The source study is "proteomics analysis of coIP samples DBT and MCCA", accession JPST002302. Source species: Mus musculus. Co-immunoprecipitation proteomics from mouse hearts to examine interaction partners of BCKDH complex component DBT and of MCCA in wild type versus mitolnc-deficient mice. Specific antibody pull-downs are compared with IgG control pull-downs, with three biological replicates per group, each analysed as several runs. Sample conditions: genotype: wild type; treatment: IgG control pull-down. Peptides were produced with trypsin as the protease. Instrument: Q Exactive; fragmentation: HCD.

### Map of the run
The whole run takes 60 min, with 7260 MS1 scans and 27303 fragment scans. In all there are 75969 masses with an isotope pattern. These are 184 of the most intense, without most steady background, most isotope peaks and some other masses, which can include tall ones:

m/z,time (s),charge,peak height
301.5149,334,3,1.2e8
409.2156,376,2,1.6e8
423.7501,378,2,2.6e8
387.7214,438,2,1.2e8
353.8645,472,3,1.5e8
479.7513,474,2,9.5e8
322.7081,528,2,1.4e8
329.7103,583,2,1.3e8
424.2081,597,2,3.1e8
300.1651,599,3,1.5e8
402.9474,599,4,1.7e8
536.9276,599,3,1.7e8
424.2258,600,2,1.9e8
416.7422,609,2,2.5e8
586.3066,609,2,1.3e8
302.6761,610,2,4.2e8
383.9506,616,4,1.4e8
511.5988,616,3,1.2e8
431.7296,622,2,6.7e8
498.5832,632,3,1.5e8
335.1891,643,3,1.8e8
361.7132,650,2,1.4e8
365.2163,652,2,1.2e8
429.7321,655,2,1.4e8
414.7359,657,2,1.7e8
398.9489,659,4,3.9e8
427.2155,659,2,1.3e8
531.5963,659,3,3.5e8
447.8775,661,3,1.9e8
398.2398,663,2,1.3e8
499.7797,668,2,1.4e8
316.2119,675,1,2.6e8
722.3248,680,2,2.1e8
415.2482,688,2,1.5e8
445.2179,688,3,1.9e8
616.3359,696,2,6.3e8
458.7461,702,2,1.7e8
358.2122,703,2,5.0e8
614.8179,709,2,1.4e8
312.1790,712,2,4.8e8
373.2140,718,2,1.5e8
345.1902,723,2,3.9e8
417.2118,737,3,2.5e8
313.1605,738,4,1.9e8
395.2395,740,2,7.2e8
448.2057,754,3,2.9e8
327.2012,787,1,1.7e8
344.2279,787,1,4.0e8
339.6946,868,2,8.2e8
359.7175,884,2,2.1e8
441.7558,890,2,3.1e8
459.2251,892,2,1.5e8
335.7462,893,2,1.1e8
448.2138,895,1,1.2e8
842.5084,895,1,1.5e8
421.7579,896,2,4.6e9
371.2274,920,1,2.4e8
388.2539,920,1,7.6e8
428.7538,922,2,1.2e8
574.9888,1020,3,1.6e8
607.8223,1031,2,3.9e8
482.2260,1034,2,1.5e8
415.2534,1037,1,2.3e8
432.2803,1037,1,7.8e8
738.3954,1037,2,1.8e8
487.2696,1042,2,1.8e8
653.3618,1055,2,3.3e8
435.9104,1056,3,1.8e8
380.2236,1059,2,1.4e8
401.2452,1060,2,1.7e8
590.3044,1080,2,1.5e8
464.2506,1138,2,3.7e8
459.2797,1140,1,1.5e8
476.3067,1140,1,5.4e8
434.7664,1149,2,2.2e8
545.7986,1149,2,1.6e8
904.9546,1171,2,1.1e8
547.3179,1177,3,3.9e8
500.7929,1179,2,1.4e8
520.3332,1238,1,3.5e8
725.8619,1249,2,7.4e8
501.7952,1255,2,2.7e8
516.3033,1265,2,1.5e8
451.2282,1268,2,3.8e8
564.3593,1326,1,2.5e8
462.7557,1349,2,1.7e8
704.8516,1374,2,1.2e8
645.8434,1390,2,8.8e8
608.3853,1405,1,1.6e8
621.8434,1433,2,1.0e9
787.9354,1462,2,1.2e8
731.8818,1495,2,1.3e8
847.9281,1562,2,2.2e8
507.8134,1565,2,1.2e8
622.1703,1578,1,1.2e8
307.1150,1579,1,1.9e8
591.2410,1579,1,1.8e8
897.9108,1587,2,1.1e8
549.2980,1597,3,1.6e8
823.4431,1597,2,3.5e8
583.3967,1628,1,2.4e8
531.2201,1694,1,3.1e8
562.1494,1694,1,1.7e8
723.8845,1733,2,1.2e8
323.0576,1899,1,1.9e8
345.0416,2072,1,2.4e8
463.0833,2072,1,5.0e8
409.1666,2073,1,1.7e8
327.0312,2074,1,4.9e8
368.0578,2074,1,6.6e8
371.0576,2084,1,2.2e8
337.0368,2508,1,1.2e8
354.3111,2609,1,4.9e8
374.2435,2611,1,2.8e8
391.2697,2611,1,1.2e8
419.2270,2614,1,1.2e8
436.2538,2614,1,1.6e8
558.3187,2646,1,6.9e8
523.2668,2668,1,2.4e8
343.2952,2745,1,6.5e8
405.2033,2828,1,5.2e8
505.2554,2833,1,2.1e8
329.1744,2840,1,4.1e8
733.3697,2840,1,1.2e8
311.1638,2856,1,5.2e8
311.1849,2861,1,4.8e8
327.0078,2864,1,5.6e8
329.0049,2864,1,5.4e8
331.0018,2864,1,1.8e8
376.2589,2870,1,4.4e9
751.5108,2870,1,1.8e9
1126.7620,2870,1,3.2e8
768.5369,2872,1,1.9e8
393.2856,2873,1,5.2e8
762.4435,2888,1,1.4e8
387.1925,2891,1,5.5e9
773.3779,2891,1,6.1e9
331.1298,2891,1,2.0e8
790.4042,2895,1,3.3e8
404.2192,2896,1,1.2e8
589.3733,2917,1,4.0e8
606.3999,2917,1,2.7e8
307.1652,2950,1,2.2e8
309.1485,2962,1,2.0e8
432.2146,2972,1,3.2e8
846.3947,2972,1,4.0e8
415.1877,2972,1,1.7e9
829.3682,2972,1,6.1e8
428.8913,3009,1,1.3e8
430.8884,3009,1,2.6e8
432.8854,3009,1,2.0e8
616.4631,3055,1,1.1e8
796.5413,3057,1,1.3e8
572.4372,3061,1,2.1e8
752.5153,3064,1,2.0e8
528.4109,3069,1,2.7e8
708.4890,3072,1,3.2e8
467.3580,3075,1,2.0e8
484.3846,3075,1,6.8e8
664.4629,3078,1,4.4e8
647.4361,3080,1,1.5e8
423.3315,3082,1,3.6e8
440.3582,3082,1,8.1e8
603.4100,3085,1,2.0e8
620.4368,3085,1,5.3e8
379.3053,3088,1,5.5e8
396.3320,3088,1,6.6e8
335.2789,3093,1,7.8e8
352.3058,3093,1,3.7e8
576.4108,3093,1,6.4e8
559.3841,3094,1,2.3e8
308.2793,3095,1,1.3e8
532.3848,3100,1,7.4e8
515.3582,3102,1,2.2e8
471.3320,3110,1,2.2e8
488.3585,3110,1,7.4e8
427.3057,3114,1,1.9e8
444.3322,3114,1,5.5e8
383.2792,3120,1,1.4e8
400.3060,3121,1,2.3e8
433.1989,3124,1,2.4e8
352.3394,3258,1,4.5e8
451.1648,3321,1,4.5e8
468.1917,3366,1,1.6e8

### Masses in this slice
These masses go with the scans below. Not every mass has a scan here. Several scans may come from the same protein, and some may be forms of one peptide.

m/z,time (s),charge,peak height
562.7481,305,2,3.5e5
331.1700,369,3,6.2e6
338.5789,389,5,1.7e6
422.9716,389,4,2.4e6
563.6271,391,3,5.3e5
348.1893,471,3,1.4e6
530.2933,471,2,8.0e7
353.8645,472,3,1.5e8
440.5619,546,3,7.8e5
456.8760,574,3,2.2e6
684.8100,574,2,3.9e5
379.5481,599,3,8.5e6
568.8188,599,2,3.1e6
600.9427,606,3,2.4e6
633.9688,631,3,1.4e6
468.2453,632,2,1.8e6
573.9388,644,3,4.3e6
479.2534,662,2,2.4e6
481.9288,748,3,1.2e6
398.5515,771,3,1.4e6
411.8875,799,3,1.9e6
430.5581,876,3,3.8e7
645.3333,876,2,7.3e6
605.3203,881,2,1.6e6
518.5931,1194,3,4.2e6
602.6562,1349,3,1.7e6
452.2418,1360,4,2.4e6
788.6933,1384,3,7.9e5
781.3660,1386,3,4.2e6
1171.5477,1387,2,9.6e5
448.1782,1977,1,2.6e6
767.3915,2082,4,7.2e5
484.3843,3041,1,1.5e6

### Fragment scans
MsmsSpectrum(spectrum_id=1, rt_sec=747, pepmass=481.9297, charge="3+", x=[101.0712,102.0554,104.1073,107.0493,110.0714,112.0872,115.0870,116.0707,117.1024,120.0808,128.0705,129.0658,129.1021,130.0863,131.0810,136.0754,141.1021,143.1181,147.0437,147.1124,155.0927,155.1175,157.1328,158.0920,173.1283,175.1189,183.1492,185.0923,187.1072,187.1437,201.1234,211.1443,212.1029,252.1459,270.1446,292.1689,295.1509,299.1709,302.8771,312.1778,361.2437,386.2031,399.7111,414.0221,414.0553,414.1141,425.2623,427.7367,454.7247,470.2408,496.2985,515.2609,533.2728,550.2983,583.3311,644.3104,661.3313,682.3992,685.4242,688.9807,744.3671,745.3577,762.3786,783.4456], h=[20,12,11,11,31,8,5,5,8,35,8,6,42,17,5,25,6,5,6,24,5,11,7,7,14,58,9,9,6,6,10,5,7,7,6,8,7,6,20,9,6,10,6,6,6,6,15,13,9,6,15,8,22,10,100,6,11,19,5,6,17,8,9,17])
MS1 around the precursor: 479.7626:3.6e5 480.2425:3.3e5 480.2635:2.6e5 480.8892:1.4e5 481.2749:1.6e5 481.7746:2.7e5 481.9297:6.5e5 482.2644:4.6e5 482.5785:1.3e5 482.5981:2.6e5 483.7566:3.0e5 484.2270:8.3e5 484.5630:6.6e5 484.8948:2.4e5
Candidate: (+26)-KGSSFQTVSALHR
How sure: moderate
Annotation: {"101.0712": "immonium Q", "110.0714": "immonium H", "112.0872": "immonium R-NH3", "120.0808": "immonium F", "155.1175": "b(1)", "158.0920": "y(1)-NH3", "173.1283": "int(TV-CO)", "175.1189": "y(1)", "185.0923": "b(4)-NH3^2", "187.1072": "int(VS)", "201.1234": "int(TV)", "292.1689": "y(5)^2", "295.1509": "y(2)-NH3", "299.1709": "b(3)", "312.1778": "y(2)", "386.2031": "b(4)", "425.2623": "y(3)", "496.2985": "y(4)", "515.2609": "b(5)-H2O", "533.2728": "b(5)", "583.3311": "y(5)", "661.3313": "b(6)", "682.3992": "y(6)", "744.3671": "b(7)-H2O", "745.3577": "b(7)-NH3", "762.3786": "b(7)", "783.4456": "y(7)"}

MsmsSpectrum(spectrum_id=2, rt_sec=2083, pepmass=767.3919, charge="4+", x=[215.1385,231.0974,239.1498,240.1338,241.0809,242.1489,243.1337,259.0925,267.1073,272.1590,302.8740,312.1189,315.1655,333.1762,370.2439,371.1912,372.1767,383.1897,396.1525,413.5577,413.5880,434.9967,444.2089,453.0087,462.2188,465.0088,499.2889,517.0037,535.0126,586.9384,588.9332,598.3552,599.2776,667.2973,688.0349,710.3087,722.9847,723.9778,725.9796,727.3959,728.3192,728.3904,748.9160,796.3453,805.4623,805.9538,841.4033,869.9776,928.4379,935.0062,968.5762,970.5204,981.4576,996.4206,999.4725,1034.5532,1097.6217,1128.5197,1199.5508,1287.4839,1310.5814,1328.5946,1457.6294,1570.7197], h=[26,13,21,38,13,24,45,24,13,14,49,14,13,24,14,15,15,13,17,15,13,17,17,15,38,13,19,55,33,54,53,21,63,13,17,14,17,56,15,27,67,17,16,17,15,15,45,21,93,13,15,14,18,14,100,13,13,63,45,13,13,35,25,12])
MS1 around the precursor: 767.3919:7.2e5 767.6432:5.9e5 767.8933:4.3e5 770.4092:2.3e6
Candidate: KQLEVEKLELQSALEEAEASLEHEEGK
How sure: very high
Annotation: {"215.1385": "int(LE-CO)", "231.0974": "int(EE-CO)", "239.1498": "b(2)-H2O", "240.1338": "b(2)-NH3", "241.0809": "int(EE-H2O)", "242.1489": "int(QL)", "243.1337": "int(LE)", "259.0925": "int(EE)", "267.1073": "int(EH)", "272.1590": "int(SAL)", "315.1655": "y(3)-H2O", "333.1762": "y(3)", "370.2439": "b(3)", "371.1912": "int(QLE)", "372.1767": "int(LEE)", "396.1525": "int(EHE)", "444.2089": "y(4)-H2O", "462.2188": "y(4)", "499.2889": "b(4)", "598.3552": "b(5)", "599.2776": "y(5)", "710.3087": "y(6)-H2O", "727.3959": "b(6)", "728.3192": "y(6)", "748.9160": "b(13)^2", "805.4623": "b(14)^2", "841.4033": "y(7)", "869.9776": "b(15)^2", "928.4379": "y(8)", "968.5762": "b(8)", "981.4576": "y(9)-H2O", "999.4725": "y(9)", "1097.6217": "b(9)", "1128.5197": "y(10)", "1199.5508": "y(11)", "1310.5814": "y(12)-H2O", "1328.5946": "y(12)", "1457.6294": "y(13)", "1570.7197": "y(14)"}

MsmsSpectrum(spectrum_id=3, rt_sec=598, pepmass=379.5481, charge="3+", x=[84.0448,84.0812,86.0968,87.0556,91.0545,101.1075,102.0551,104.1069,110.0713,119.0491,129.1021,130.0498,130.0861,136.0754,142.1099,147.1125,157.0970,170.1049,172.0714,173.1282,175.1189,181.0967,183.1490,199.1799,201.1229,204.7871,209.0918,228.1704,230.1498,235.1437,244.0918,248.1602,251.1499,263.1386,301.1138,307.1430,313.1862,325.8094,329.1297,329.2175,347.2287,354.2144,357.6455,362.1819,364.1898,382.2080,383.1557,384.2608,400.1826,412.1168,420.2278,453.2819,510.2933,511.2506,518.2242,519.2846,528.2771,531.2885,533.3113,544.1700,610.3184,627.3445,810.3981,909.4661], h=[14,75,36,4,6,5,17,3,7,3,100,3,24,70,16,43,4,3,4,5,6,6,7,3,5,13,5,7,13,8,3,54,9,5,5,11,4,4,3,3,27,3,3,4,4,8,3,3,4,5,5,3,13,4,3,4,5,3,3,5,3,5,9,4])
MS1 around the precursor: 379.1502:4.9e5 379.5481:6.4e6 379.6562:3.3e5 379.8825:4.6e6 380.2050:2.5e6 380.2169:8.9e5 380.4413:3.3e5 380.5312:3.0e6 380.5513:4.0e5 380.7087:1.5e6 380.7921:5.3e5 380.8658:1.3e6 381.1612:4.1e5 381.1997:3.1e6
Candidate: VKVGNEYVTK
How sure: very high
Annotation: {"84.0448": "immonium E-H2O", "84.0812": "immonium K-NH3", "87.0556": "immonium N", "101.1075": "immonium K", "102.0551": "immonium E", "129.1021": "y(1)-H2O", "130.0861": "y(1)-NH3", "136.0754": "immonium Y", "147.1125": "y(1)", "228.1704": "b(2)", "230.1498": "y(2)-H2O", "248.1602": "y(2)", "301.1138": "int(GNE)", "329.2175": "y(3)-H2O", "347.2287": "y(3)", "384.2608": "b(4)", "400.1826": "int(VGNE)", "510.2933": "y(4)", "519.2846": "y(9)^2", "610.3184": "b(6)-NH3", "627.3445": "b(6)", "810.3981": "y(7)", "909.4661": "y(8)"}

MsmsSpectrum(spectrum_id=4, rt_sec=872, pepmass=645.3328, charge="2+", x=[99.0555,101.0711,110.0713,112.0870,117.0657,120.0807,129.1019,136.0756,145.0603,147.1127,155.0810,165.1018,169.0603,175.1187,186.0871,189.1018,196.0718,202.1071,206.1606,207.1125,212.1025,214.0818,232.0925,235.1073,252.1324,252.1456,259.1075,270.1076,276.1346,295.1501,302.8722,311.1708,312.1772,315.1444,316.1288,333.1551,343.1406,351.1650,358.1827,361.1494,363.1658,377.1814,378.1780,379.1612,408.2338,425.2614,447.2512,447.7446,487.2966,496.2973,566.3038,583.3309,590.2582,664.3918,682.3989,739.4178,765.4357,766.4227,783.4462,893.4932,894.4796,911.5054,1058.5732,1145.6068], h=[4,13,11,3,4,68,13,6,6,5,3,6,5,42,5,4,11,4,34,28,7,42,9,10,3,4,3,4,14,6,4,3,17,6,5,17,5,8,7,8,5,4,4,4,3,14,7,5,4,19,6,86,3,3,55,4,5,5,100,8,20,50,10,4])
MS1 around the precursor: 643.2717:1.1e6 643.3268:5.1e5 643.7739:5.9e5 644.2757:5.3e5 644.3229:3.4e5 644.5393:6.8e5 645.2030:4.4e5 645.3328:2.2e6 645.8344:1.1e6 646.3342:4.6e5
Candidate: GSSFQTVSALHR
How sure: very high
Annotation: {"101.0711": "immonium Q", "110.0713": "immonium H", "112.0870": "immonium R-NH3", "117.0657": "a(2)", "120.0807": "immonium F", "145.0603": "b(2)", "175.1187": "y(1)", "207.1125": "int(SF-CO)", "214.0818": "b(3)-H2O", "232.0925": "b(3)", "235.1073": "int(SF)", "276.1346": "int(FQ)", "295.1501": "y(2)-NH3", "312.1772": "y(2)", "351.1650": "a(4)", "361.1494": "b(4)-H2O", "363.1658": "int(SFQ)", "377.1814": "int(FQT)", "379.1612": "b(4)", "408.2338": "y(3)-NH3", "425.2614": "y(3)", "447.2512": "y(8)-H2O^2", "447.7446": "y(8)-NH3^2", "496.2973": "y(4)", "566.3038": "y(5)-NH3", "583.3309": "y(5)", "590.2582": "b(6)-H2O", "664.3918": "y(6)-H2O", "682.3989": "y(6)", "765.4357": "y(7)-H2O", "766.4227": "y(7)-NH3", "783.4462": "y(7)", "893.4932": "y(8)-H2O", "894.4796": "y(8)-NH3", "911.5054": "y(8)", "1058.5732": "y(9)", "1145.6068": "y(10)"}

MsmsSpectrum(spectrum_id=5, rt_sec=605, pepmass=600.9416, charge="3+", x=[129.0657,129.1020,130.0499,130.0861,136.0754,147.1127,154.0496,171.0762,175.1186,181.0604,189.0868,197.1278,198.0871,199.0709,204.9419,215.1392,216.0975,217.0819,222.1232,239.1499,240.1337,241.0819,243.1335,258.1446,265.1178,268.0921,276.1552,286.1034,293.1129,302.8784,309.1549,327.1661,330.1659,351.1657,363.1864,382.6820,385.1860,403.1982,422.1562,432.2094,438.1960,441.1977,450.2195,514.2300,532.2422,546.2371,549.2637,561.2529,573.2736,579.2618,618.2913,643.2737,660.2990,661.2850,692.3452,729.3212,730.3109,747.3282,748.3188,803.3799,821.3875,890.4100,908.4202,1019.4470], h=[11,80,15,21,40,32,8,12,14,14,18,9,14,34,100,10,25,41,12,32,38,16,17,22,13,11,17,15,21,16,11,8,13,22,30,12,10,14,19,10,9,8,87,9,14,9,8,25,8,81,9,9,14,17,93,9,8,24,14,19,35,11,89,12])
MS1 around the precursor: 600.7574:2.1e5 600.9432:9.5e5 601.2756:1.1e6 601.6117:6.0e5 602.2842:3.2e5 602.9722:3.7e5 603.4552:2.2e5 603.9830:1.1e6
Candidate: QKYEESQSELESSQ(deam)K
How sure: very high
Annotation: {"129.1020": "y(1)-H2O", "130.0861": "y(1)-NH3", "136.0754": "immonium Y", "147.1127": "y(1)", "189.0868": "int(ES-CO)", "198.0871": "int(SQ-H2O)", "199.0709": "int(ES-H2O)", "215.1392": "int(EL-CO)", "216.0975": "int(SQ)", "217.0819": "int(ES)", "239.1499": "b(2)-H2O", "240.1337": "b(2)-NH3", "243.1335": "int(EL)", "258.1446": "y(2)-H2O", "265.1178": "int(YE-CO)", "276.1552": "y(2)", "293.1129": "int(YE)", "330.1659": "int(SEL)", "363.1864": "y(3)", "403.1982": "b(3)-NH3", "422.1562": "int(YEE)", "432.2094": "y(4)-H2O", "438.1960": "b(7)-H2O^2", "450.2195": "y(4)", "532.2422": "b(4)-NH3", "546.2371": "b(9)-H2O^2", "549.2637": "b(4)", "561.2529": "y(5)-H2O", "579.2618": "y(5)", "660.2990": "b(5)-H2O", "661.2850": "b(5)-NH3", "692.3452": "y(6)", "747.3282": "b(6)-H2O", "748.3188": "b(6)-NH3", "803.3799": "y(7)-H2O", "821.3875": "y(7)", "890.4100": "y(8)-H2O", "908.4202": "y(8)", "1019.4470": "y(9)-NH3"}

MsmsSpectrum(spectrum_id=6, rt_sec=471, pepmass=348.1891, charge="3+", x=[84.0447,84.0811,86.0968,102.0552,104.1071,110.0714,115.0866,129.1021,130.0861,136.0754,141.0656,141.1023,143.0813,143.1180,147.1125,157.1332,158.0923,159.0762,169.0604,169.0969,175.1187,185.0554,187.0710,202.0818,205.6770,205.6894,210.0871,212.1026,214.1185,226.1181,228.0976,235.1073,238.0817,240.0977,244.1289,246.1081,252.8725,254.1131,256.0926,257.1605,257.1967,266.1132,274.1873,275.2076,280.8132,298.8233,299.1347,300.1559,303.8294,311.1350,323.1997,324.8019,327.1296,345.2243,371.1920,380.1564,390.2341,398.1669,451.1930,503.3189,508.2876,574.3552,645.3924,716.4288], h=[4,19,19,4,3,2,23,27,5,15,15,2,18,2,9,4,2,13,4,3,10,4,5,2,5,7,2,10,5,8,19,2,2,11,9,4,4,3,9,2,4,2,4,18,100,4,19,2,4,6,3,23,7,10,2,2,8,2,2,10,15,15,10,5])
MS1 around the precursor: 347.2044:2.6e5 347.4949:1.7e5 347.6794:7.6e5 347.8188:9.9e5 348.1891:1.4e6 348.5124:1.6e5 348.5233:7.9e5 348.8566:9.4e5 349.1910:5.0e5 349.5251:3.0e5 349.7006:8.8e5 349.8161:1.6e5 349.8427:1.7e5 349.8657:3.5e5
Candidate: SN(-nh3)AAAAALDKK
How sure: moderate
Annotation: {"84.0811": "immonium K-NH3", "86.0968": "immonium L/I", "129.1021": "y(1)-H2O", "130.0861": "y(1)-NH3", "147.1125": "y(1)", "185.0554": "b(2)", "214.1185": "int(AAA)", "228.0976": "a(3)", "238.0817": "b(3)-H2O", "240.0977": "int(N(-nh3)AA)", "256.0926": "b(3)", "257.1967": "y(2)-H2O", "275.2076": "y(2)", "299.1347": "a(4)", "300.1559": "int(ALD)", "311.1350": "int(N(-nh3)AAA)", "323.1997": "y(6)^2", "327.1296": "b(4)", "371.1920": "int(AALD)", "380.1564": "b(5)-H2O", "390.2341": "y(3)", "398.1669": "b(5)", "451.1930": "b(6)-H2O", "503.3189": "y(4)", "574.3552": "y(5)", "645.3924": "y(6)", "716.4288": "y(7)"}

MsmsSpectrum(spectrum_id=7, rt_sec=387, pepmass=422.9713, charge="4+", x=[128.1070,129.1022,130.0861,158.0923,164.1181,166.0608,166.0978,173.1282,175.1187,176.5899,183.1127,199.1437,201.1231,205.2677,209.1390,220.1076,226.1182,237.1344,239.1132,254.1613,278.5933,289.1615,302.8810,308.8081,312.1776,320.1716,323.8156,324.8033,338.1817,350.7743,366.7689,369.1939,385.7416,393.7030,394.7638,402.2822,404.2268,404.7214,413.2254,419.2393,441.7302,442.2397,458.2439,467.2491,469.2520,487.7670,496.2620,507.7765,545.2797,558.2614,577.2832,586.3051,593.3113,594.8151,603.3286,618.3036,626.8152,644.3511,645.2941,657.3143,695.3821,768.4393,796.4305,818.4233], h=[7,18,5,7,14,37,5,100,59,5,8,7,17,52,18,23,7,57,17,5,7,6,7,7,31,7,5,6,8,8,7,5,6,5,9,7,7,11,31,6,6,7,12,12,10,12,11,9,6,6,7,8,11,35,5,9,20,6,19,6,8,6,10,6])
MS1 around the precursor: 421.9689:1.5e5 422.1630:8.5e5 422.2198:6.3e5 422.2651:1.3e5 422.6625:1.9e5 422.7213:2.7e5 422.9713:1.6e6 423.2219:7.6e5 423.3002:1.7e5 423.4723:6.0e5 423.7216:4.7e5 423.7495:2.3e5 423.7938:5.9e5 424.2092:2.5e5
Candidate: VHTVVDRPQPM(ox)THR
How sure: very high
Annotation: {"158.0923": "y(1)-NH3", "175.1187": "y(1)", "209.1390": "a(2)", "237.1344": "b(2)", "312.1776": "y(2)", "320.1716": "b(3)-H2O", "338.1817": "b(3)", "404.2268": "b(7)^2", "413.2254": "y(3)", "419.2393": "b(4)-H2O", "496.2620": "y(4)-CH4SO", "507.7765": "b(9)-H2O^2", "545.2797": "y(9)-CH4SO^2", "577.2832": "y(9)^2", "593.3113": "y(5)-CH4SO", "594.8151": "y(10)-CH4SO^2", "618.3036": "y(10)-NH3^2", "626.8152": "y(10)^2", "657.3143": "y(5)", "818.4233": "y(7)-CH4SO"}

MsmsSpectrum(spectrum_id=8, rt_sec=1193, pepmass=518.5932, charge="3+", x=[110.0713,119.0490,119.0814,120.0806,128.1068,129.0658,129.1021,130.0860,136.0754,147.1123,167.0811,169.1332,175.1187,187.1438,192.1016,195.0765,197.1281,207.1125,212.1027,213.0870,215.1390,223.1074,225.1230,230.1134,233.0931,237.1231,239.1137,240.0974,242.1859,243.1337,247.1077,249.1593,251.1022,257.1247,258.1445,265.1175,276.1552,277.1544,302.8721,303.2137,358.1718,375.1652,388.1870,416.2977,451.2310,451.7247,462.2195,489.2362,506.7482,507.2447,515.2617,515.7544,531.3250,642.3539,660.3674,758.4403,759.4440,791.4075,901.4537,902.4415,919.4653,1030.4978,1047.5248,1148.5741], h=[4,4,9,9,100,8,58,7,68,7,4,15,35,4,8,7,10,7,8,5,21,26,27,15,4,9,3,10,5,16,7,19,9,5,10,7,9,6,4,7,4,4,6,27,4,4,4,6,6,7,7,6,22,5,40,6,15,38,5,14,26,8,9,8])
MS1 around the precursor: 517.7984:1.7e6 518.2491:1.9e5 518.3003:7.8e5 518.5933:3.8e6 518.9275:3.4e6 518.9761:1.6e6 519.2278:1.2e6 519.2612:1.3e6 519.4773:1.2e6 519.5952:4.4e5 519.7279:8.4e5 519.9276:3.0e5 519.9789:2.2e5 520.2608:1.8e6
Candidate: (ac)-LSYTQQMEDLKR
How sure: high
Annotation: {"128.1068": "a(1)", "136.0754": "immonium Y", "175.1187": "y(1)", "212.1027": "int(TQ-H2O)", "215.1390": "a(2)", "223.1074": "int(SY-CO)", "225.1230": "b(2)-H2O", "230.1134": "int(TQ)", "233.0931": "int(SY-H2O)", "237.1231": "int(YT-CO)", "242.1859": "int(LK)", "243.1337": "b(2)", "247.1077": "int(YT-H2O)", "251.1022": "int(SY)", "257.1247": "int(QQ)", "265.1175": "int(YT)", "303.2137": "y(2)", "358.1718": "int(TQQ)", "388.1870": "b(3)-H2O", "416.2977": "y(3)", "451.2310": "y(7)-H2O^2", "451.7247": "y(7)-NH3^2", "489.2362": "b(4)-H2O", "507.2447": "b(4)", "515.2617": "y(8)-H2O^2", "515.7544": "y(8)-NH3^2", "531.3250": "y(4)", "642.3539": "y(5)-H2O", "660.3674": "y(5)", "791.4075": "y(6)", "901.4537": "y(7)-H2O", "902.4415": "y(7)-NH3", "919.4653": "y(7)", "1030.4978": "y(8)-NH3", "1047.5248": "y(8)", "1148.5741": "y(9)"}

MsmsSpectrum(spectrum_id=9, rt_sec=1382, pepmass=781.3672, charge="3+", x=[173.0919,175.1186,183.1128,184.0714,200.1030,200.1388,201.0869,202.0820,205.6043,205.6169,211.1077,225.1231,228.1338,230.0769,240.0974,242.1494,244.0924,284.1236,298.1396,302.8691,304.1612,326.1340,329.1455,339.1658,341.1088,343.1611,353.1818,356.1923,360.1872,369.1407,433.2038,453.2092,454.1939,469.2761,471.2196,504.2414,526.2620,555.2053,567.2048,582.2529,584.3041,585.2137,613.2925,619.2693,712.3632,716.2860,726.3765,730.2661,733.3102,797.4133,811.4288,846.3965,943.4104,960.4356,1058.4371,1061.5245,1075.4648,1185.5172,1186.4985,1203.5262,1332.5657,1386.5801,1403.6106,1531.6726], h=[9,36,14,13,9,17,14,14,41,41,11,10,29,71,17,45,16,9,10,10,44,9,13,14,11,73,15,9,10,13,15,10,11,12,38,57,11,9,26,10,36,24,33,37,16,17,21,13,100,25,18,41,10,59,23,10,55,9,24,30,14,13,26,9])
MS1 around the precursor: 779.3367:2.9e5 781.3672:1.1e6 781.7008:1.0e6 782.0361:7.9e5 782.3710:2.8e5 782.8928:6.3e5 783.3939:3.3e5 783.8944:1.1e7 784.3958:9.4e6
Candidate: NDLQLQVQAEQDNLNDAEER
How sure: very high
Annotation: {"173.0919": "int(AE-CO)", "175.1186": "y(1)", "200.1030": "int(QA)", "200.1388": "int(QV-CO)", "201.0869": "int(AE)", "202.0820": "a(2)", "228.1338": "int(QV)", "230.0769": "b(2)", "242.1494": "int(LQ)", "244.0924": "int(QD)", "304.1612": "y(2)", "326.1340": "b(3)-NH3", "329.1455": "int(QAE)", "343.1611": "b(3)", "356.1923": "int(QVQ)", "433.2038": "y(3)", "453.2092": "b(4)-H2O", "454.1939": "b(4)-NH3", "469.2761": "int(QLQV)", "471.2196": "b(4)", "504.2414": "y(4)", "584.3041": "b(5)", "619.2693": "y(5)", "712.3632": "b(6)", "716.2860": "y(6)-NH3", "733.3102": "y(6)", "811.4288": "b(7)", "846.3965": "y(7)", "943.4104": "y(8)-NH3", "960.4356": "y(8)", "1058.4371": "y(9)-NH3", "1075.4648": "y(9)", "1185.5172": "y(10)-H2O", "1186.4985": "y(10)-NH3", "1203.5262": "y(10)", "1332.5657": "y(11)", "1386.5801": "y(12)-NH3", "1403.6106": "y(12)", "1531.6726": "y(13)"}

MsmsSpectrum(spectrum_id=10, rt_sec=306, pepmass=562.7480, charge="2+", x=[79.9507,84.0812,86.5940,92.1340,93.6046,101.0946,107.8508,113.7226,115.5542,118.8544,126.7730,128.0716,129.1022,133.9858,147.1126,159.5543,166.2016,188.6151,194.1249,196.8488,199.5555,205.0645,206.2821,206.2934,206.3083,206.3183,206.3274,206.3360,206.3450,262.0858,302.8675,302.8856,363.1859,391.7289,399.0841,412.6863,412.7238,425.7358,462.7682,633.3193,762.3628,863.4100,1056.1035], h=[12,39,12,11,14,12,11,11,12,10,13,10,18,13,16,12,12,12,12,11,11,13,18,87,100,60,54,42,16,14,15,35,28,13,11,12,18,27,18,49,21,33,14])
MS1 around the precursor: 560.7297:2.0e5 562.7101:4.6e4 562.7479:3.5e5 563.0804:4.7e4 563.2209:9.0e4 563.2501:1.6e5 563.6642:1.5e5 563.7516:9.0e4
Candidate: GGM(ox)TEAAQTDK
How sure: very high
Annotation: {"84.0812": "immonium K-NH3", "129.1022": "y(1)-H2O", "147.1126": "y(1)", "262.0858": "b(3)", "363.1859": "y(3)", "633.3193": "y(6)", "762.3628": "y(7)", "863.4100": "y(8)"}

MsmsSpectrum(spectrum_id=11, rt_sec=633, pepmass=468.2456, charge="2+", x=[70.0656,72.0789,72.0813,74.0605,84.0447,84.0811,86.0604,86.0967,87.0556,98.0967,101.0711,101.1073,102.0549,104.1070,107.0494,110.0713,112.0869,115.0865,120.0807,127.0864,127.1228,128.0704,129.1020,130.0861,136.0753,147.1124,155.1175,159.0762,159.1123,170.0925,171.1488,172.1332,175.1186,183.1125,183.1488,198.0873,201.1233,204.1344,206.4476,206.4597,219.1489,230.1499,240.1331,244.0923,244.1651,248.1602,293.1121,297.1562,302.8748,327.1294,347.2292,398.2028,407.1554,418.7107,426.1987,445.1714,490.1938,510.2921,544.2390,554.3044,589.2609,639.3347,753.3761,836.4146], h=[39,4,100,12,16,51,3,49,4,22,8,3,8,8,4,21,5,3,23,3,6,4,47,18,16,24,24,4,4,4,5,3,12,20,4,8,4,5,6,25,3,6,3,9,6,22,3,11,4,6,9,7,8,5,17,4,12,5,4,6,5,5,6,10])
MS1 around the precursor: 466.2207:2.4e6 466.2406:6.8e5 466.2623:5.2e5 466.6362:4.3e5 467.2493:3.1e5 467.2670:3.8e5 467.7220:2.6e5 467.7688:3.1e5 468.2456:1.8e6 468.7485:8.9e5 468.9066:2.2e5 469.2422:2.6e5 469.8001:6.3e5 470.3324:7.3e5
Candidate: unidentified

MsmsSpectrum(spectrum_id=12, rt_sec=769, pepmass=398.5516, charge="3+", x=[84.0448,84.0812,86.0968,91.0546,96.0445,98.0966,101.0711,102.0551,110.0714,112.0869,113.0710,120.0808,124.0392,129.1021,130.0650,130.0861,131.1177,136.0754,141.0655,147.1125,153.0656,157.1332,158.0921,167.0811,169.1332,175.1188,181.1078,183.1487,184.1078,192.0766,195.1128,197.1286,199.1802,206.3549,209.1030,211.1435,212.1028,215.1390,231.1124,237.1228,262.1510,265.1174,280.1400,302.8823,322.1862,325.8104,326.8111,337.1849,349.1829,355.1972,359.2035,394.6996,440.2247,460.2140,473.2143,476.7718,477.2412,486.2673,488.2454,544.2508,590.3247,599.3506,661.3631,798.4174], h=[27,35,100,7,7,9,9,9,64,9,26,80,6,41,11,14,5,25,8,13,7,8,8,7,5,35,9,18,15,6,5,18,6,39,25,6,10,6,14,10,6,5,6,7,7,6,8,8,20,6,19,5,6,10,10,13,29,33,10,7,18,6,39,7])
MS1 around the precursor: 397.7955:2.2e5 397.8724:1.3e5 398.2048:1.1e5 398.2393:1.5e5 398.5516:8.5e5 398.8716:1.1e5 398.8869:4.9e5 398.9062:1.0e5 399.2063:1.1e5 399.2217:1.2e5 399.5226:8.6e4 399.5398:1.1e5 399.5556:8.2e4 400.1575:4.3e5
Candidate: (+26)-NALAHALQSSR
How sure: high
Annotation: {"84.0448": "immonium Q-NH3", "86.0968": "immonium L/I", "101.0711": "immonium Q", "110.0714": "immonium H", "112.0869": "immonium R-NH3", "113.0710": "a(1)", "141.0655": "b(1)", "158.0921": "y(1)-NH3", "175.1188": "y(1)", "181.1078": "int(AH-CO)", "184.1078": "a(2)", "209.1030": "int(AH)", "212.1028": "b(2)", "262.1510": "y(2)", "280.1400": "int(AHA)", "322.1862": "int(LAH)", "349.1829": "y(3)", "359.2035": "b(7)^2", "460.2140": "y(4)-NH3", "477.2412": "y(4)", "590.3247": "y(5)", "661.3631": "y(6)", "798.4174": "y(7)"}

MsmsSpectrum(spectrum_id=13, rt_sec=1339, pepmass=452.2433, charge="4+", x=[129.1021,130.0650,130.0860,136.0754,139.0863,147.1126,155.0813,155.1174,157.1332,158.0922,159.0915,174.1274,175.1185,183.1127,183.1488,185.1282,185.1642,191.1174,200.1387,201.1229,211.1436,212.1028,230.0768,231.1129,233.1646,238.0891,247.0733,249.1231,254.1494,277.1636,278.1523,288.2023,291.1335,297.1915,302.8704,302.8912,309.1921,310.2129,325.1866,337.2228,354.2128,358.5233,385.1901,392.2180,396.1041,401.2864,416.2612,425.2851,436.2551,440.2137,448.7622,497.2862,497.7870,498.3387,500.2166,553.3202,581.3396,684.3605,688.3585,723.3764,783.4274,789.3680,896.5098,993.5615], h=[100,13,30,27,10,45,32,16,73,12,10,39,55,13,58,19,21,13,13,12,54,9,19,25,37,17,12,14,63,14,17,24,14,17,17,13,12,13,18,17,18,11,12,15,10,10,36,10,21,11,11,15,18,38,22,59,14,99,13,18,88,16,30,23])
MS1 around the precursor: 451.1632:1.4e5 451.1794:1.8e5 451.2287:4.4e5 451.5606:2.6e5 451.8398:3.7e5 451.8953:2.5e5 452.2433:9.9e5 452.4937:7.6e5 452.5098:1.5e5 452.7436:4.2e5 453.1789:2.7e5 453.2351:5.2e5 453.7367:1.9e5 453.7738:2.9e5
Candidate: KAPGVMDNPLVMHQLR
How sure: very high
Annotation: {"158.0922": "y(1)-NH3", "175.1185": "y(1)", "183.1127": "b(2)-NH3", "200.1387": "b(2)", "254.1494": "int(PGV)", "277.1636": "y(4)^2", "288.2023": "y(2)", "297.1915": "b(3)", "310.2129": "int(PLV)", "325.1866": "int(NPL)", "354.2128": "b(4)", "385.1901": "int(PGVM)", "392.2180": "y(6)^2", "416.2612": "y(3)", "436.2551": "b(5)-NH3", "440.2137": "int(DNPL)", "448.7622": "y(7)^2", "497.2862": "y(8)^2", "497.7870": "y(8)^2 13C", "500.2166": "int(PGVMD)", "553.3202": "y(4)", "684.3605": "y(5)", "783.4274": "y(6)", "896.5098": "y(7)", "993.5615": "y(8)"}

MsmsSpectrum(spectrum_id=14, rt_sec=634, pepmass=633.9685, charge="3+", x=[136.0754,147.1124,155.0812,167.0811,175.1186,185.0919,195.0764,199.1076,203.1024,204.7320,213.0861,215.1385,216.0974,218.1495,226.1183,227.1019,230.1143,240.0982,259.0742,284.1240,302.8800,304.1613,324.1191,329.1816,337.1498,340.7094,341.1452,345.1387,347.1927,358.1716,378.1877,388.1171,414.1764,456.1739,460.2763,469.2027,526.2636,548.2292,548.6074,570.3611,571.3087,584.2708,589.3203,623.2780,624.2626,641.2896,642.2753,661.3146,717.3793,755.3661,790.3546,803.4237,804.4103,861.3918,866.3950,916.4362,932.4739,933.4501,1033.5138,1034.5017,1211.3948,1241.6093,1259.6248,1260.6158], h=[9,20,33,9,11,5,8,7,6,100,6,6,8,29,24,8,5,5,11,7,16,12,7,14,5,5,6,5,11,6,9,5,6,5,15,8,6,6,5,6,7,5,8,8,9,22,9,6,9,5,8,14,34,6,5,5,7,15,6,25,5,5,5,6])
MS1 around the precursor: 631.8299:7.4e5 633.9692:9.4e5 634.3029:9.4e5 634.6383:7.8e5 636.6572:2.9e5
Candidate: GPENKDPQTESQQ(deam)LEAK
How sure: high
Also possible: GPENKDPQTESQ(deam)QLEAK, very low
Annotation for the first candidate: {"147.1124": "y(1)", "155.0812": "b(2)", "185.0919": "int(DP-CO)", "199.1076": "int(PE-CO)", "213.0861": "int(DP)", "216.0974": "int(SQ)", "218.1495": "y(2)", "226.1183": "int(PQ)", "227.1019": "int(PE)", "230.1143": "int(QT)", "284.1240": "b(3)", "329.1816": "y(3)-H2O", "341.1452": "int(PEN)", "345.1387": "int(ESQ)", "347.1927": "y(3)", "358.1716": "int(NKD)", "460.2763": "y(4)", "526.2636": "b(5)", "571.3087": "y(5)-H2O", "584.2708": "int(PENKD)", "589.3203": "y(5)", "623.2780": "b(6)-H2O", "624.2626": "b(6)-NH3", "641.2896": "b(6)", "717.3793": "y(6)", "804.4103": "y(7)", "866.3950": "b(8)", "916.4362": "y(8)-NH3", "933.4501": "y(8)", "1034.5017": "y(9)", "1241.6093": "y(11)-H2O", "1259.6248": "y(11)"}

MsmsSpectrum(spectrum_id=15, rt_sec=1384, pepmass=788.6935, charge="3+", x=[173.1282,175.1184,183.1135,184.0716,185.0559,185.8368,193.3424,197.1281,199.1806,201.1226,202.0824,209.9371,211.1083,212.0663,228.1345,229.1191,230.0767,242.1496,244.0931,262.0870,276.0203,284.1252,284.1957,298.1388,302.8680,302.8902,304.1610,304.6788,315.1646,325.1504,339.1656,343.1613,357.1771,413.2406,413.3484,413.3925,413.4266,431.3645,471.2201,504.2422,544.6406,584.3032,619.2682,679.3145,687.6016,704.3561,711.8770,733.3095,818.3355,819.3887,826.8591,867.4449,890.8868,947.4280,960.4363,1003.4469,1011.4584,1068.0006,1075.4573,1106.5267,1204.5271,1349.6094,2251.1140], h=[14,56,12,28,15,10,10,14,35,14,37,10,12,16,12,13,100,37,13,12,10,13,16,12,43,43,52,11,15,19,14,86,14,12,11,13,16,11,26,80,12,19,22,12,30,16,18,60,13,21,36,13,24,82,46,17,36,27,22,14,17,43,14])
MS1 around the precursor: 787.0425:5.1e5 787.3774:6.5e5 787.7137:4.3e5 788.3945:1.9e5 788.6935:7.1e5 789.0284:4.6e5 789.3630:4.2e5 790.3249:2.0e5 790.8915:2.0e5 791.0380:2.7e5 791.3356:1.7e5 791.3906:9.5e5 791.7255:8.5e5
Relative to scan 9, the neutral mass is about 21.98 Da heavier. Recurring here: scan 9's b(5), y(1), y(2), y(4), y(5), y(6), y(8) and y(9).
Candidate: NDLQLQVQAEQDNLNDAEER and a sodium ion in place of a proton (+21.982 Da), position not fixed by the fragments
How sure: high
Annotation: {"175.1184": "y(1)", "201.1226": "int(DL-CO)", "202.0824": "a(2)", "212.0663": "b(2)-H2O", "228.1345": "int(QV)", "229.1191": "int(DL)", "230.0767": "b(2)", "242.1496": "int(LQ)", "244.0931": "int(QD)", "304.1610": "y(2)", "315.1646": "a(3)", "325.1504": "b(3)-H2O", "343.1613": "b(3)", "357.1771": "int(DLQ)", "471.2201": "b(4)", "504.2422": "y(4)", "584.3032": "b(5)", "619.2682": "y(5)", "733.3095": "y(6)", "826.8591": "y(14)^2", "890.8868": "y(15)^2", "947.4280": "y(16)^2", "960.4363": "y(8)", "1011.4584": "y(17)^2", "1068.0006": "y(18)^2", "1075.4573": "y(9)"}

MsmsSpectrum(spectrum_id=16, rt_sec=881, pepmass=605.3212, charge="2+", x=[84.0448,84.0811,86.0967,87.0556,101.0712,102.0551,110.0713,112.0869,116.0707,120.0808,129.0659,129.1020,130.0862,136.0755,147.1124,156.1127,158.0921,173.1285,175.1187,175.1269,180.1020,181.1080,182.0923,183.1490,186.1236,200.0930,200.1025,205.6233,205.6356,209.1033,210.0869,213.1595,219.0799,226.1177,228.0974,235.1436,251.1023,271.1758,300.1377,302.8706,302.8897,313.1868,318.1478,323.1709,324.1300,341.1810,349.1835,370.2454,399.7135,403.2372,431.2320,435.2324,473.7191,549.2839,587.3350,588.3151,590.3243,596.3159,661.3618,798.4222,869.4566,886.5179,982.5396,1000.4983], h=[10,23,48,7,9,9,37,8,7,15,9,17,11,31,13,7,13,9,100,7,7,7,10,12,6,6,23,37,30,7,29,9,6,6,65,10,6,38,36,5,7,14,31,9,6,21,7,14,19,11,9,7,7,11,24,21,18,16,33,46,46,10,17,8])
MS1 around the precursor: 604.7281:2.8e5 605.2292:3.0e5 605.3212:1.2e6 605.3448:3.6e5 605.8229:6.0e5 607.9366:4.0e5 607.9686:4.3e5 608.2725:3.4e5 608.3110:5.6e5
Relative to scan 12, the neutral mass is about 15.99 Da heavier. The peaks in common include scan 12's y(1), y(3), y(5), y(6) and y(7). Shifted by that mass: that scan's b(2) to 228.0974.
Candidate: (ac)-NALAHALQSSR
How sure: low
Annotation: {"84.0448": "immonium Q-NH3", "86.0967": "immonium L/I", "87.0556": "immonium N", "101.0712": "immonium Q", "110.0713": "immonium H", "112.0869": "immonium R-NH3", "129.0659": "a(1)", "158.0921": "y(1)-NH3", "175.1187": "y(1)", "181.1080": "int(AH-CO)", "200.1025": "a(2)", "209.1033": "int(AH)", "210.0869": "b(2)-H2O", "228.0974": "b(2)", "313.1868": "a(3)", "323.1709": "b(3)-H2O", "341.1810": "b(3)", "349.1835": "y(3)", "399.7135": "y(7)^2", "431.2320": "b(8)^2", "435.2324": "y(8)^2", "590.3243": "y(5)", "596.3159": "parent-H2O^2", "661.3618": "y(6)", "798.4222": "y(7)", "869.4566": "y(8)", "982.5396": "y(9)"}

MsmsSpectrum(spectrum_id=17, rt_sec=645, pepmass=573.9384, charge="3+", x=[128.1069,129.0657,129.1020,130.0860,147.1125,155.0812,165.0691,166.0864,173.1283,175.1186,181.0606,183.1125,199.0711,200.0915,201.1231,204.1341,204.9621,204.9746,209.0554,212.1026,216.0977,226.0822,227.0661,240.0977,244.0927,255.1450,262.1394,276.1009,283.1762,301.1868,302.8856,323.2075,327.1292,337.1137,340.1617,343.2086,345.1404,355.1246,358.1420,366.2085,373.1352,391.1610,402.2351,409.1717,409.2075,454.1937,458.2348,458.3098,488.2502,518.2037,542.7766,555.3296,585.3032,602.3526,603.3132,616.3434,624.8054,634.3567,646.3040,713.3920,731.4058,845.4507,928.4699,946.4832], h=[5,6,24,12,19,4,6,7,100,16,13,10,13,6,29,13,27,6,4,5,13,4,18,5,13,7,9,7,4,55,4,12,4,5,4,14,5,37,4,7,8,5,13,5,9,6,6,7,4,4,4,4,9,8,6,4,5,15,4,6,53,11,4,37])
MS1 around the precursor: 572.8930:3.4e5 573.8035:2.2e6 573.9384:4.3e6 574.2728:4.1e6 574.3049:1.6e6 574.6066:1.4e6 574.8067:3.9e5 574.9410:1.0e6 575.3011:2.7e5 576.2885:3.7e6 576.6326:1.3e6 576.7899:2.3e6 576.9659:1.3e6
Candidate: EDQVM(ox)QQNPPKFDK
How sure: very high
Annotation: {"129.1020": "y(1)-H2O", "130.0860": "y(1)-NH3", "147.1125": "y(1)", "227.0661": "b(2)-H2O", "262.1394": "y(2)", "323.2075": "int(PPK)", "340.1617": "int(QNP)", "345.1404": "a(3)", "355.1246": "b(3)-H2O", "366.2085": "y(6)^2", "373.1352": "b(3)", "409.2075": "y(3)", "454.1937": "b(4)-H2O", "488.2502": "int(PKFD)", "518.2037": "int(M(ox)QQN)", "542.7766": "y(9)-NH3^2", "585.3032": "int(PPKFD)", "616.3434": "y(5)-H2O", "624.8054": "y(10)^2", "634.3567": "y(5)", "713.3920": "y(6)-H2O", "731.4058": "y(6)", "845.4507": "y(7)"}

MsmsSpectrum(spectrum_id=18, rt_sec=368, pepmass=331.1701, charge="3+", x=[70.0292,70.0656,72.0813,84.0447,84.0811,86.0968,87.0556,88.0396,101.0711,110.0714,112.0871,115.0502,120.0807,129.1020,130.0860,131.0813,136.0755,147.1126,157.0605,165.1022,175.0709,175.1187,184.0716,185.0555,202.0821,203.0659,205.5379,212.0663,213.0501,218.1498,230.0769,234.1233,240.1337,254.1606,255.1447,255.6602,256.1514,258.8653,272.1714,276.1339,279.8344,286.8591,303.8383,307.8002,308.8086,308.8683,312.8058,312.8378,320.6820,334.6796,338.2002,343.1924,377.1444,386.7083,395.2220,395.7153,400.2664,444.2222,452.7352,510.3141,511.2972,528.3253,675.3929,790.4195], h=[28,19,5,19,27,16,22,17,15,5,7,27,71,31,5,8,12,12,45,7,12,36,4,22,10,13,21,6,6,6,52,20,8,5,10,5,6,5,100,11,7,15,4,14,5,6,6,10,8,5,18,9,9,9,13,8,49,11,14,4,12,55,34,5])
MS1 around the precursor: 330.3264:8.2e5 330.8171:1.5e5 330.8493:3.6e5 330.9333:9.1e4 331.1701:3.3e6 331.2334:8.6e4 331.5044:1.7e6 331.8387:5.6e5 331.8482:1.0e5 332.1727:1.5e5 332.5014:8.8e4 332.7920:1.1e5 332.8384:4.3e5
Candidate: SNN(deam)FQKPR
How sure: moderate
Also possible: SN(deam)NFQKPR, very low
Annotation for the first candidate: {"70.0656": "immonium P", "84.0447": "immonium Q-NH3", "84.0811": "immonium K-NH3", "87.0556": "immonium N", "101.0711": "immonium Q", "112.0871": "immonium R-NH3", "120.0807": "immonium F", "175.1187": "y(1)", "184.0716": "b(2)-H2O", "185.0555": "b(2)-NH3", "202.0821": "b(2)", "230.0769": "int(NN(deam))", "254.1606": "y(2)-H2O", "255.1447": "y(2)-NH3", "256.1514": "y(4)-NH3^2", "272.1714": "y(2)", "276.1339": "int(FQ)", "338.2002": "y(5)^2", "377.1444": "int(NN(deam)F)", "395.7153": "y(6)^2", "400.2664": "y(3)", "444.2222": "y(7)-NH3^2", "452.7352": "y(7)^2", "510.3141": "y(4)-H2O", "511.2972": "y(4)-NH3", "528.3253": "y(4)", "675.3929": "y(5)", "790.4195": "y(6)"}

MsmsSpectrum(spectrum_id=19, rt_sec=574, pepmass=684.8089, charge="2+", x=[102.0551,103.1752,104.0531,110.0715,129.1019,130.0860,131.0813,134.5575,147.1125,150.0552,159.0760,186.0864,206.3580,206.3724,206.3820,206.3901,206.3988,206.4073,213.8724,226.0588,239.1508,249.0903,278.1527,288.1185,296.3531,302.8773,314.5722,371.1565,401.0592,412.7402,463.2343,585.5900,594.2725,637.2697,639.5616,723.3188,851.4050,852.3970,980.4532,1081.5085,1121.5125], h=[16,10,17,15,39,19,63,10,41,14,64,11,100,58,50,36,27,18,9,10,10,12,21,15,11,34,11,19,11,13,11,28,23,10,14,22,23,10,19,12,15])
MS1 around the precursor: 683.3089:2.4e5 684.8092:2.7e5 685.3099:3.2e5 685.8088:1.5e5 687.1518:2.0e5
Candidate: SAETEKEMANMK
How sure: very high
Annotation: {"102.0551": "immonium E", "104.0531": "immonium M", "129.1019": "y(1)-H2O", "130.0860": "y(1)-NH3", "131.0813": "a(2)", "147.1125": "y(1)", "159.0760": "b(2)", "278.1527": "y(2)", "288.1185": "b(3)", "371.1565": "b(4)-H2O", "463.2343": "y(4)", "594.2725": "y(5)", "723.3188": "y(6)", "851.4050": "y(7)", "980.4532": "y(8)", "1081.5085": "y(9)"}

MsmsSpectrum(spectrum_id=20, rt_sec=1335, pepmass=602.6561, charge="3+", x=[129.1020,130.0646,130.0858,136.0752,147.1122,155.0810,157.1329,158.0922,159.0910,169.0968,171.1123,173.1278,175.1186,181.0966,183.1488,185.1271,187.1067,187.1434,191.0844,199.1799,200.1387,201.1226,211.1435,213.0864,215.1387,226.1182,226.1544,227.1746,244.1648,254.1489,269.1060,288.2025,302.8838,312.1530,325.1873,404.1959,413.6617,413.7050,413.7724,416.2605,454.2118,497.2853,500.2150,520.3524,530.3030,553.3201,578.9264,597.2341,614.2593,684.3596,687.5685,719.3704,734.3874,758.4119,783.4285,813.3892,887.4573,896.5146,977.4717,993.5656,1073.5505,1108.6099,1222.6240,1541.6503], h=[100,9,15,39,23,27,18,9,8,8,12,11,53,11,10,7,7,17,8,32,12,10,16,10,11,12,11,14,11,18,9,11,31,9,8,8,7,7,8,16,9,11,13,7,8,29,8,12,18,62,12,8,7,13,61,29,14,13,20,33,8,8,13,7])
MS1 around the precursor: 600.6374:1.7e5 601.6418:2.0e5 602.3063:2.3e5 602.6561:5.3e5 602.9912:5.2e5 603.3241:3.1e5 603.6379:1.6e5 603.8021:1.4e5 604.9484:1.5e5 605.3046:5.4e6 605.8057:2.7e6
Same neutral mass as scan 13, at another charge and at about the same time. Shared peaks include that scan's y(2), y(3), y(4), y(5), y(6), y(7), y(8) and y(8)^2.
Candidate: KAPGVMDNPLVMHQLR
How sure: very high
Annotation: {"158.0922": "y(1)-NH3", "169.0968": "b(4)-NH3^2", "175.1186": "y(1)", "200.1387": "b(2)", "226.1182": "int(APG)", "254.1489": "int(PGV)", "288.2025": "y(2)", "325.1873": "int(NPL)", "416.2605": "y(3)", "497.2853": "y(8)^2", "500.2150": "int(PGVMD)", "553.3201": "y(4)", "614.2593": "int(PGVMDN)", "684.3596": "y(5)", "783.4285": "y(6)", "813.3892": "b(8)", "896.5146": "y(7)", "993.5656": "y(8)", "1222.6240": "y(10)"}

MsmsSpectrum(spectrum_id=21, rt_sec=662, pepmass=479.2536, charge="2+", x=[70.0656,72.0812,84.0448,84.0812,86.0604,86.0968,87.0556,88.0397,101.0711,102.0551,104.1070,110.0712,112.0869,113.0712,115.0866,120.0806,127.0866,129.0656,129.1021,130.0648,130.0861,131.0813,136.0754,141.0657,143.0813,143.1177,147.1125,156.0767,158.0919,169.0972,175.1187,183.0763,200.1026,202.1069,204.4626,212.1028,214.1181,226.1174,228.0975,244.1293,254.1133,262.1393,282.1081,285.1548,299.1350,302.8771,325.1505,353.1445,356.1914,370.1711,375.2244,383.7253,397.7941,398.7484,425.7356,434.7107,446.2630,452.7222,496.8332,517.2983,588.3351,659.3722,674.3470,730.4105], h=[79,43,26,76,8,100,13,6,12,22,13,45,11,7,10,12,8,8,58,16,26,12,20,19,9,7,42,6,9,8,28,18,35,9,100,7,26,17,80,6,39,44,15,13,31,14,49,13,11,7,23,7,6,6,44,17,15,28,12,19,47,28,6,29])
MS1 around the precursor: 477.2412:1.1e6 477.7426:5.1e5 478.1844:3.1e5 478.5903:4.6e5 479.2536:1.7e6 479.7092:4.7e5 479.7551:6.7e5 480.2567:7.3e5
Candidate: (+26)-SNAAAAALDK
How sure: moderate
Annotation: {"84.0812": "immonium K-NH3", "86.0604": "a(1)", "86.0968": "immonium L/I", "87.0556": "immonium N", "88.0397": "immonium D", "129.1021": "y(1)-H2O", "130.0861": "y(1)-NH3", "147.1125": "y(1)", "200.1026": "a(2)", "214.1181": "int(AAA)", "228.0975": "b(2)", "244.1293": "y(2)-H2O", "262.1393": "y(2)", "282.1081": "b(3)-NH3", "285.1548": "int(AAAA)", "299.1350": "b(3)", "353.1445": "b(4)-NH3", "370.1711": "b(4)", "375.2244": "y(3)", "446.2630": "y(4)", "517.2983": "y(5)", "588.3351": "y(6)", "659.3722": "y(7)", "730.4105": "y(8)"}

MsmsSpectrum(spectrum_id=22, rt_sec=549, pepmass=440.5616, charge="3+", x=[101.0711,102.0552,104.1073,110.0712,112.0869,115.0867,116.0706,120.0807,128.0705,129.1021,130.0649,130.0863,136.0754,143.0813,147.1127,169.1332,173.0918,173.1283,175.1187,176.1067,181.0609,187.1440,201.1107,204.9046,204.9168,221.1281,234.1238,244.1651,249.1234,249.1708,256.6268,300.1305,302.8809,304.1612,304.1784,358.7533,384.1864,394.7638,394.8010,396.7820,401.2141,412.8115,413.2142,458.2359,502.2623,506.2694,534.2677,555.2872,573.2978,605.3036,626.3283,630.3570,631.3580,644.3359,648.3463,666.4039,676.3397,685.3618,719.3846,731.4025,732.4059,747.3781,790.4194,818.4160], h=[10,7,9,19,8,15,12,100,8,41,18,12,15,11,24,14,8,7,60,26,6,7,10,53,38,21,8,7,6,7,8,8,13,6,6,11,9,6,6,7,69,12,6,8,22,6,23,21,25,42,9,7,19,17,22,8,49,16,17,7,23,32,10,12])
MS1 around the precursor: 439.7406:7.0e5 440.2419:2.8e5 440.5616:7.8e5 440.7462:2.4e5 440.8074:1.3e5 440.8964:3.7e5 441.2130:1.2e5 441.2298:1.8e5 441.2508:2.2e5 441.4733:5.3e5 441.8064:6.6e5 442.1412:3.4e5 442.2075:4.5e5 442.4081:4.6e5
Candidate: FRTEAAAATPQ(deam)R
How sure: very high
Annotation: {"102.0552": "immonium E", "112.0869": "immonium R-NH3", "115.0867": "int(AA-CO)", "120.0807": "immonium F", "143.0813": "int(AA)", "173.0918": "int(AT)", "175.1187": "y(1)", "201.1107": "y(3)^2", "304.1612": "y(2)", "304.1784": "b(2)", "384.1864": "y(3)-NH3", "401.2141": "y(3)", "458.2359": "int(RTEA)", "502.2623": "y(4)", "506.2694": "a(4)", "534.2677": "b(4)", "555.2872": "y(5)-H2O", "573.2978": "y(5)", "605.3036": "b(5)", "626.3283": "y(6)-H2O", "644.3359": "y(6)", "648.3463": "a(6)", "676.3397": "b(6)", "719.3846": "a(7)", "747.3781": "b(7)", "790.4194": "a(8)", "818.4160": "b(8)"}

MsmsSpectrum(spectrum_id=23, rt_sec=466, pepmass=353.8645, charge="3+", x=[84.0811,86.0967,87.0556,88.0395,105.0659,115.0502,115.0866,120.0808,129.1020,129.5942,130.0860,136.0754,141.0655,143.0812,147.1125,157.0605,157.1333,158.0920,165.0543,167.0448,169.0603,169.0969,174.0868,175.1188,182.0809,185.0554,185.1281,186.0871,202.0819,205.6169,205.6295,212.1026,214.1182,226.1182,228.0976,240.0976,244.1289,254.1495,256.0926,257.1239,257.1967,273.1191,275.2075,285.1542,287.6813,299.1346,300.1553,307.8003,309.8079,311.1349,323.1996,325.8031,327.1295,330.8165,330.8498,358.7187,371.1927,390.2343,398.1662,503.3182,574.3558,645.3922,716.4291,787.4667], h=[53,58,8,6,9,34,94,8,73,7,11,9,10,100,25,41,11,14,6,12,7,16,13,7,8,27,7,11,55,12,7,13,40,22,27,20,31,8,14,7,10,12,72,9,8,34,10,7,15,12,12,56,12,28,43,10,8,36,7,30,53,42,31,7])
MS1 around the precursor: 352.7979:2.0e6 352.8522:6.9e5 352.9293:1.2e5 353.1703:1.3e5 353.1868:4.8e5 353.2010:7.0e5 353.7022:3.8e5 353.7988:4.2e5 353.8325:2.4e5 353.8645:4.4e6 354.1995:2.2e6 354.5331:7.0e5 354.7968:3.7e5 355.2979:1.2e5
Candidate: SNAAAAALDKK
How sure: very high
Annotation: {"84.0811": "immonium K-NH3", "86.0967": "immonium L/I", "87.0556": "immonium N", "88.0395": "immonium D", "129.1020": "y(1)-H2O", "129.5942": "y(2)-NH3^2", "130.0860": "y(1)-NH3", "147.1125": "y(1)", "174.0868": "a(2)", "185.0554": "b(2)-NH3", "202.0819": "b(2)", "214.1182": "int(AAA)", "256.0926": "b(3)-NH3", "257.1239": "int(NAA)", "257.1967": "y(2)-H2O", "273.1191": "b(3)", "275.2075": "y(2)", "285.1542": "int(AAAA)", "287.6813": "y(5)^2", "300.1553": "int(ALD)", "323.1996": "y(6)^2", "327.1295": "b(4)-NH3", "358.7187": "y(7)^2", "371.1927": "int(AALD)", "390.2343": "y(3)", "398.1662": "b(5)-NH3", "503.3182": "y(4)", "574.3558": "y(5)", "645.3922": "y(6)", "716.4291": "y(7)", "787.4667": "y(8)"}

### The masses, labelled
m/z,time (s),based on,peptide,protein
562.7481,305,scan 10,GGM(ox)TEAAQTDK,Bag3
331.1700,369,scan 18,SNN(deam)FQKPR (site uncertain),Myh6 (or a close relative)
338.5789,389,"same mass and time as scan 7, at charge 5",VHTVVDRPQPM(ox)THR,Bag3
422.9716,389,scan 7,VHTVVDRPQPM(ox)THR,Bag3
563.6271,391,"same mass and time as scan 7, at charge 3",VHTVVDRPQPM(ox)THR,Bag3
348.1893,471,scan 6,SN(-nh3)AAAAALDKK (uncertain),"Myh6 (or a close relative), if the peptide is right"
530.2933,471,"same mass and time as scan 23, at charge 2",SNAAAAALDKK,Myh6 (or a close relative)
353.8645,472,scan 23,SNAAAAALDKK,Myh6 (or a close relative)
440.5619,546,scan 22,FRTEAAAATPQ(deam)R,Bag3
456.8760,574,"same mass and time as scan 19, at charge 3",SAETEKEMANMK,Myh6 (or a close relative)
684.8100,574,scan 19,SAETEKEMANMK,Myh6 (or a close relative)
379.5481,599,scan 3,VKVGNEYVTK,Myh6 (or a close relative)
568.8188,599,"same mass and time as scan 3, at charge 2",VKVGNEYVTK,Myh6 (or a close relative)
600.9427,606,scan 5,QKYEESQSELESSQ(deam)K,Myh6 (or a close relative)
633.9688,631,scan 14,GPENKDPQTESQQ(deam)LEAK (site uncertain),Bag3
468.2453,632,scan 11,unlabelled,-
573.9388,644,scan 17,EDQVM(ox)QQNPPKFDK,Myh6 (or a close relative)
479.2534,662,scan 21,(+26)-SNAAAAALDK (uncertain),"Myh6 (or a close relative), if the peptide is right"
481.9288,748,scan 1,(+26)-KGSSFQTVSALHR (uncertain),"Myh6 (or a close relative), if the peptide is right"
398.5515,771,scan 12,(+26)-NALAHALQSSR,Myh6 (or a close relative)
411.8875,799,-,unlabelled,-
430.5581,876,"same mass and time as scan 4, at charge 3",GSSFQTVSALHR,Myh6 (or a close relative)
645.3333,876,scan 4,GSSFQTVSALHR,Myh6 (or a close relative)
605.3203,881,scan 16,(ac)-NALAHALQSSR (uncertain),"Myh6 (or a close relative), if the peptide is right"
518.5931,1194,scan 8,(ac)-LSYTQQMEDLKR,Myh6
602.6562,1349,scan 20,KAPGVMDNPLVMHQLR,Myh6
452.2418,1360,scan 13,KAPGVMDNPLVMHQLR,Myh6
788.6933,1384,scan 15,NDLQLQVQAEQDNLNDAEER with a sodium ion in place of a proton (+21.982 Da) (unlocalised),Myh6
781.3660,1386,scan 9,NDLQLQVQAEQDNLNDAEER,Myh6
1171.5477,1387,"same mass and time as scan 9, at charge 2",NDLQLQVQAEQDNLNDAEER,Myh6
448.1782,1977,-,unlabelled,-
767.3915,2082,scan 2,KQLEVEKLELQSALEEAEASLEHEEGK,Myh6
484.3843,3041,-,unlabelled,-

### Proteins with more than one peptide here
- Scans 2, 3, 4, 5, 8, 9, 12, 13, 15, 17, 18, 19, 20 and 23: 12 peptides of Myosin-6 (Myh6, Q02566). These scans cover residues 73-86, 405-414, 561-568, 643-654, 681-696, 844-855, 887-906, 1308-1319, 1329-1339, 1437-1447, 1460-1474 and 1533-1559 of its 1938 residues. 8 of the peptides could also come from a close relative. Scans 1, 6, 16 and 21 may belong here too.
- Scans 7, 10, 14 and 22: 4 peptides of BAG family molecular chaperone regulator 3 (Bag3, Q9JLV1). These scans cover residues 124-135, 142-152, 301-314 and 541-557 of its 577 residues.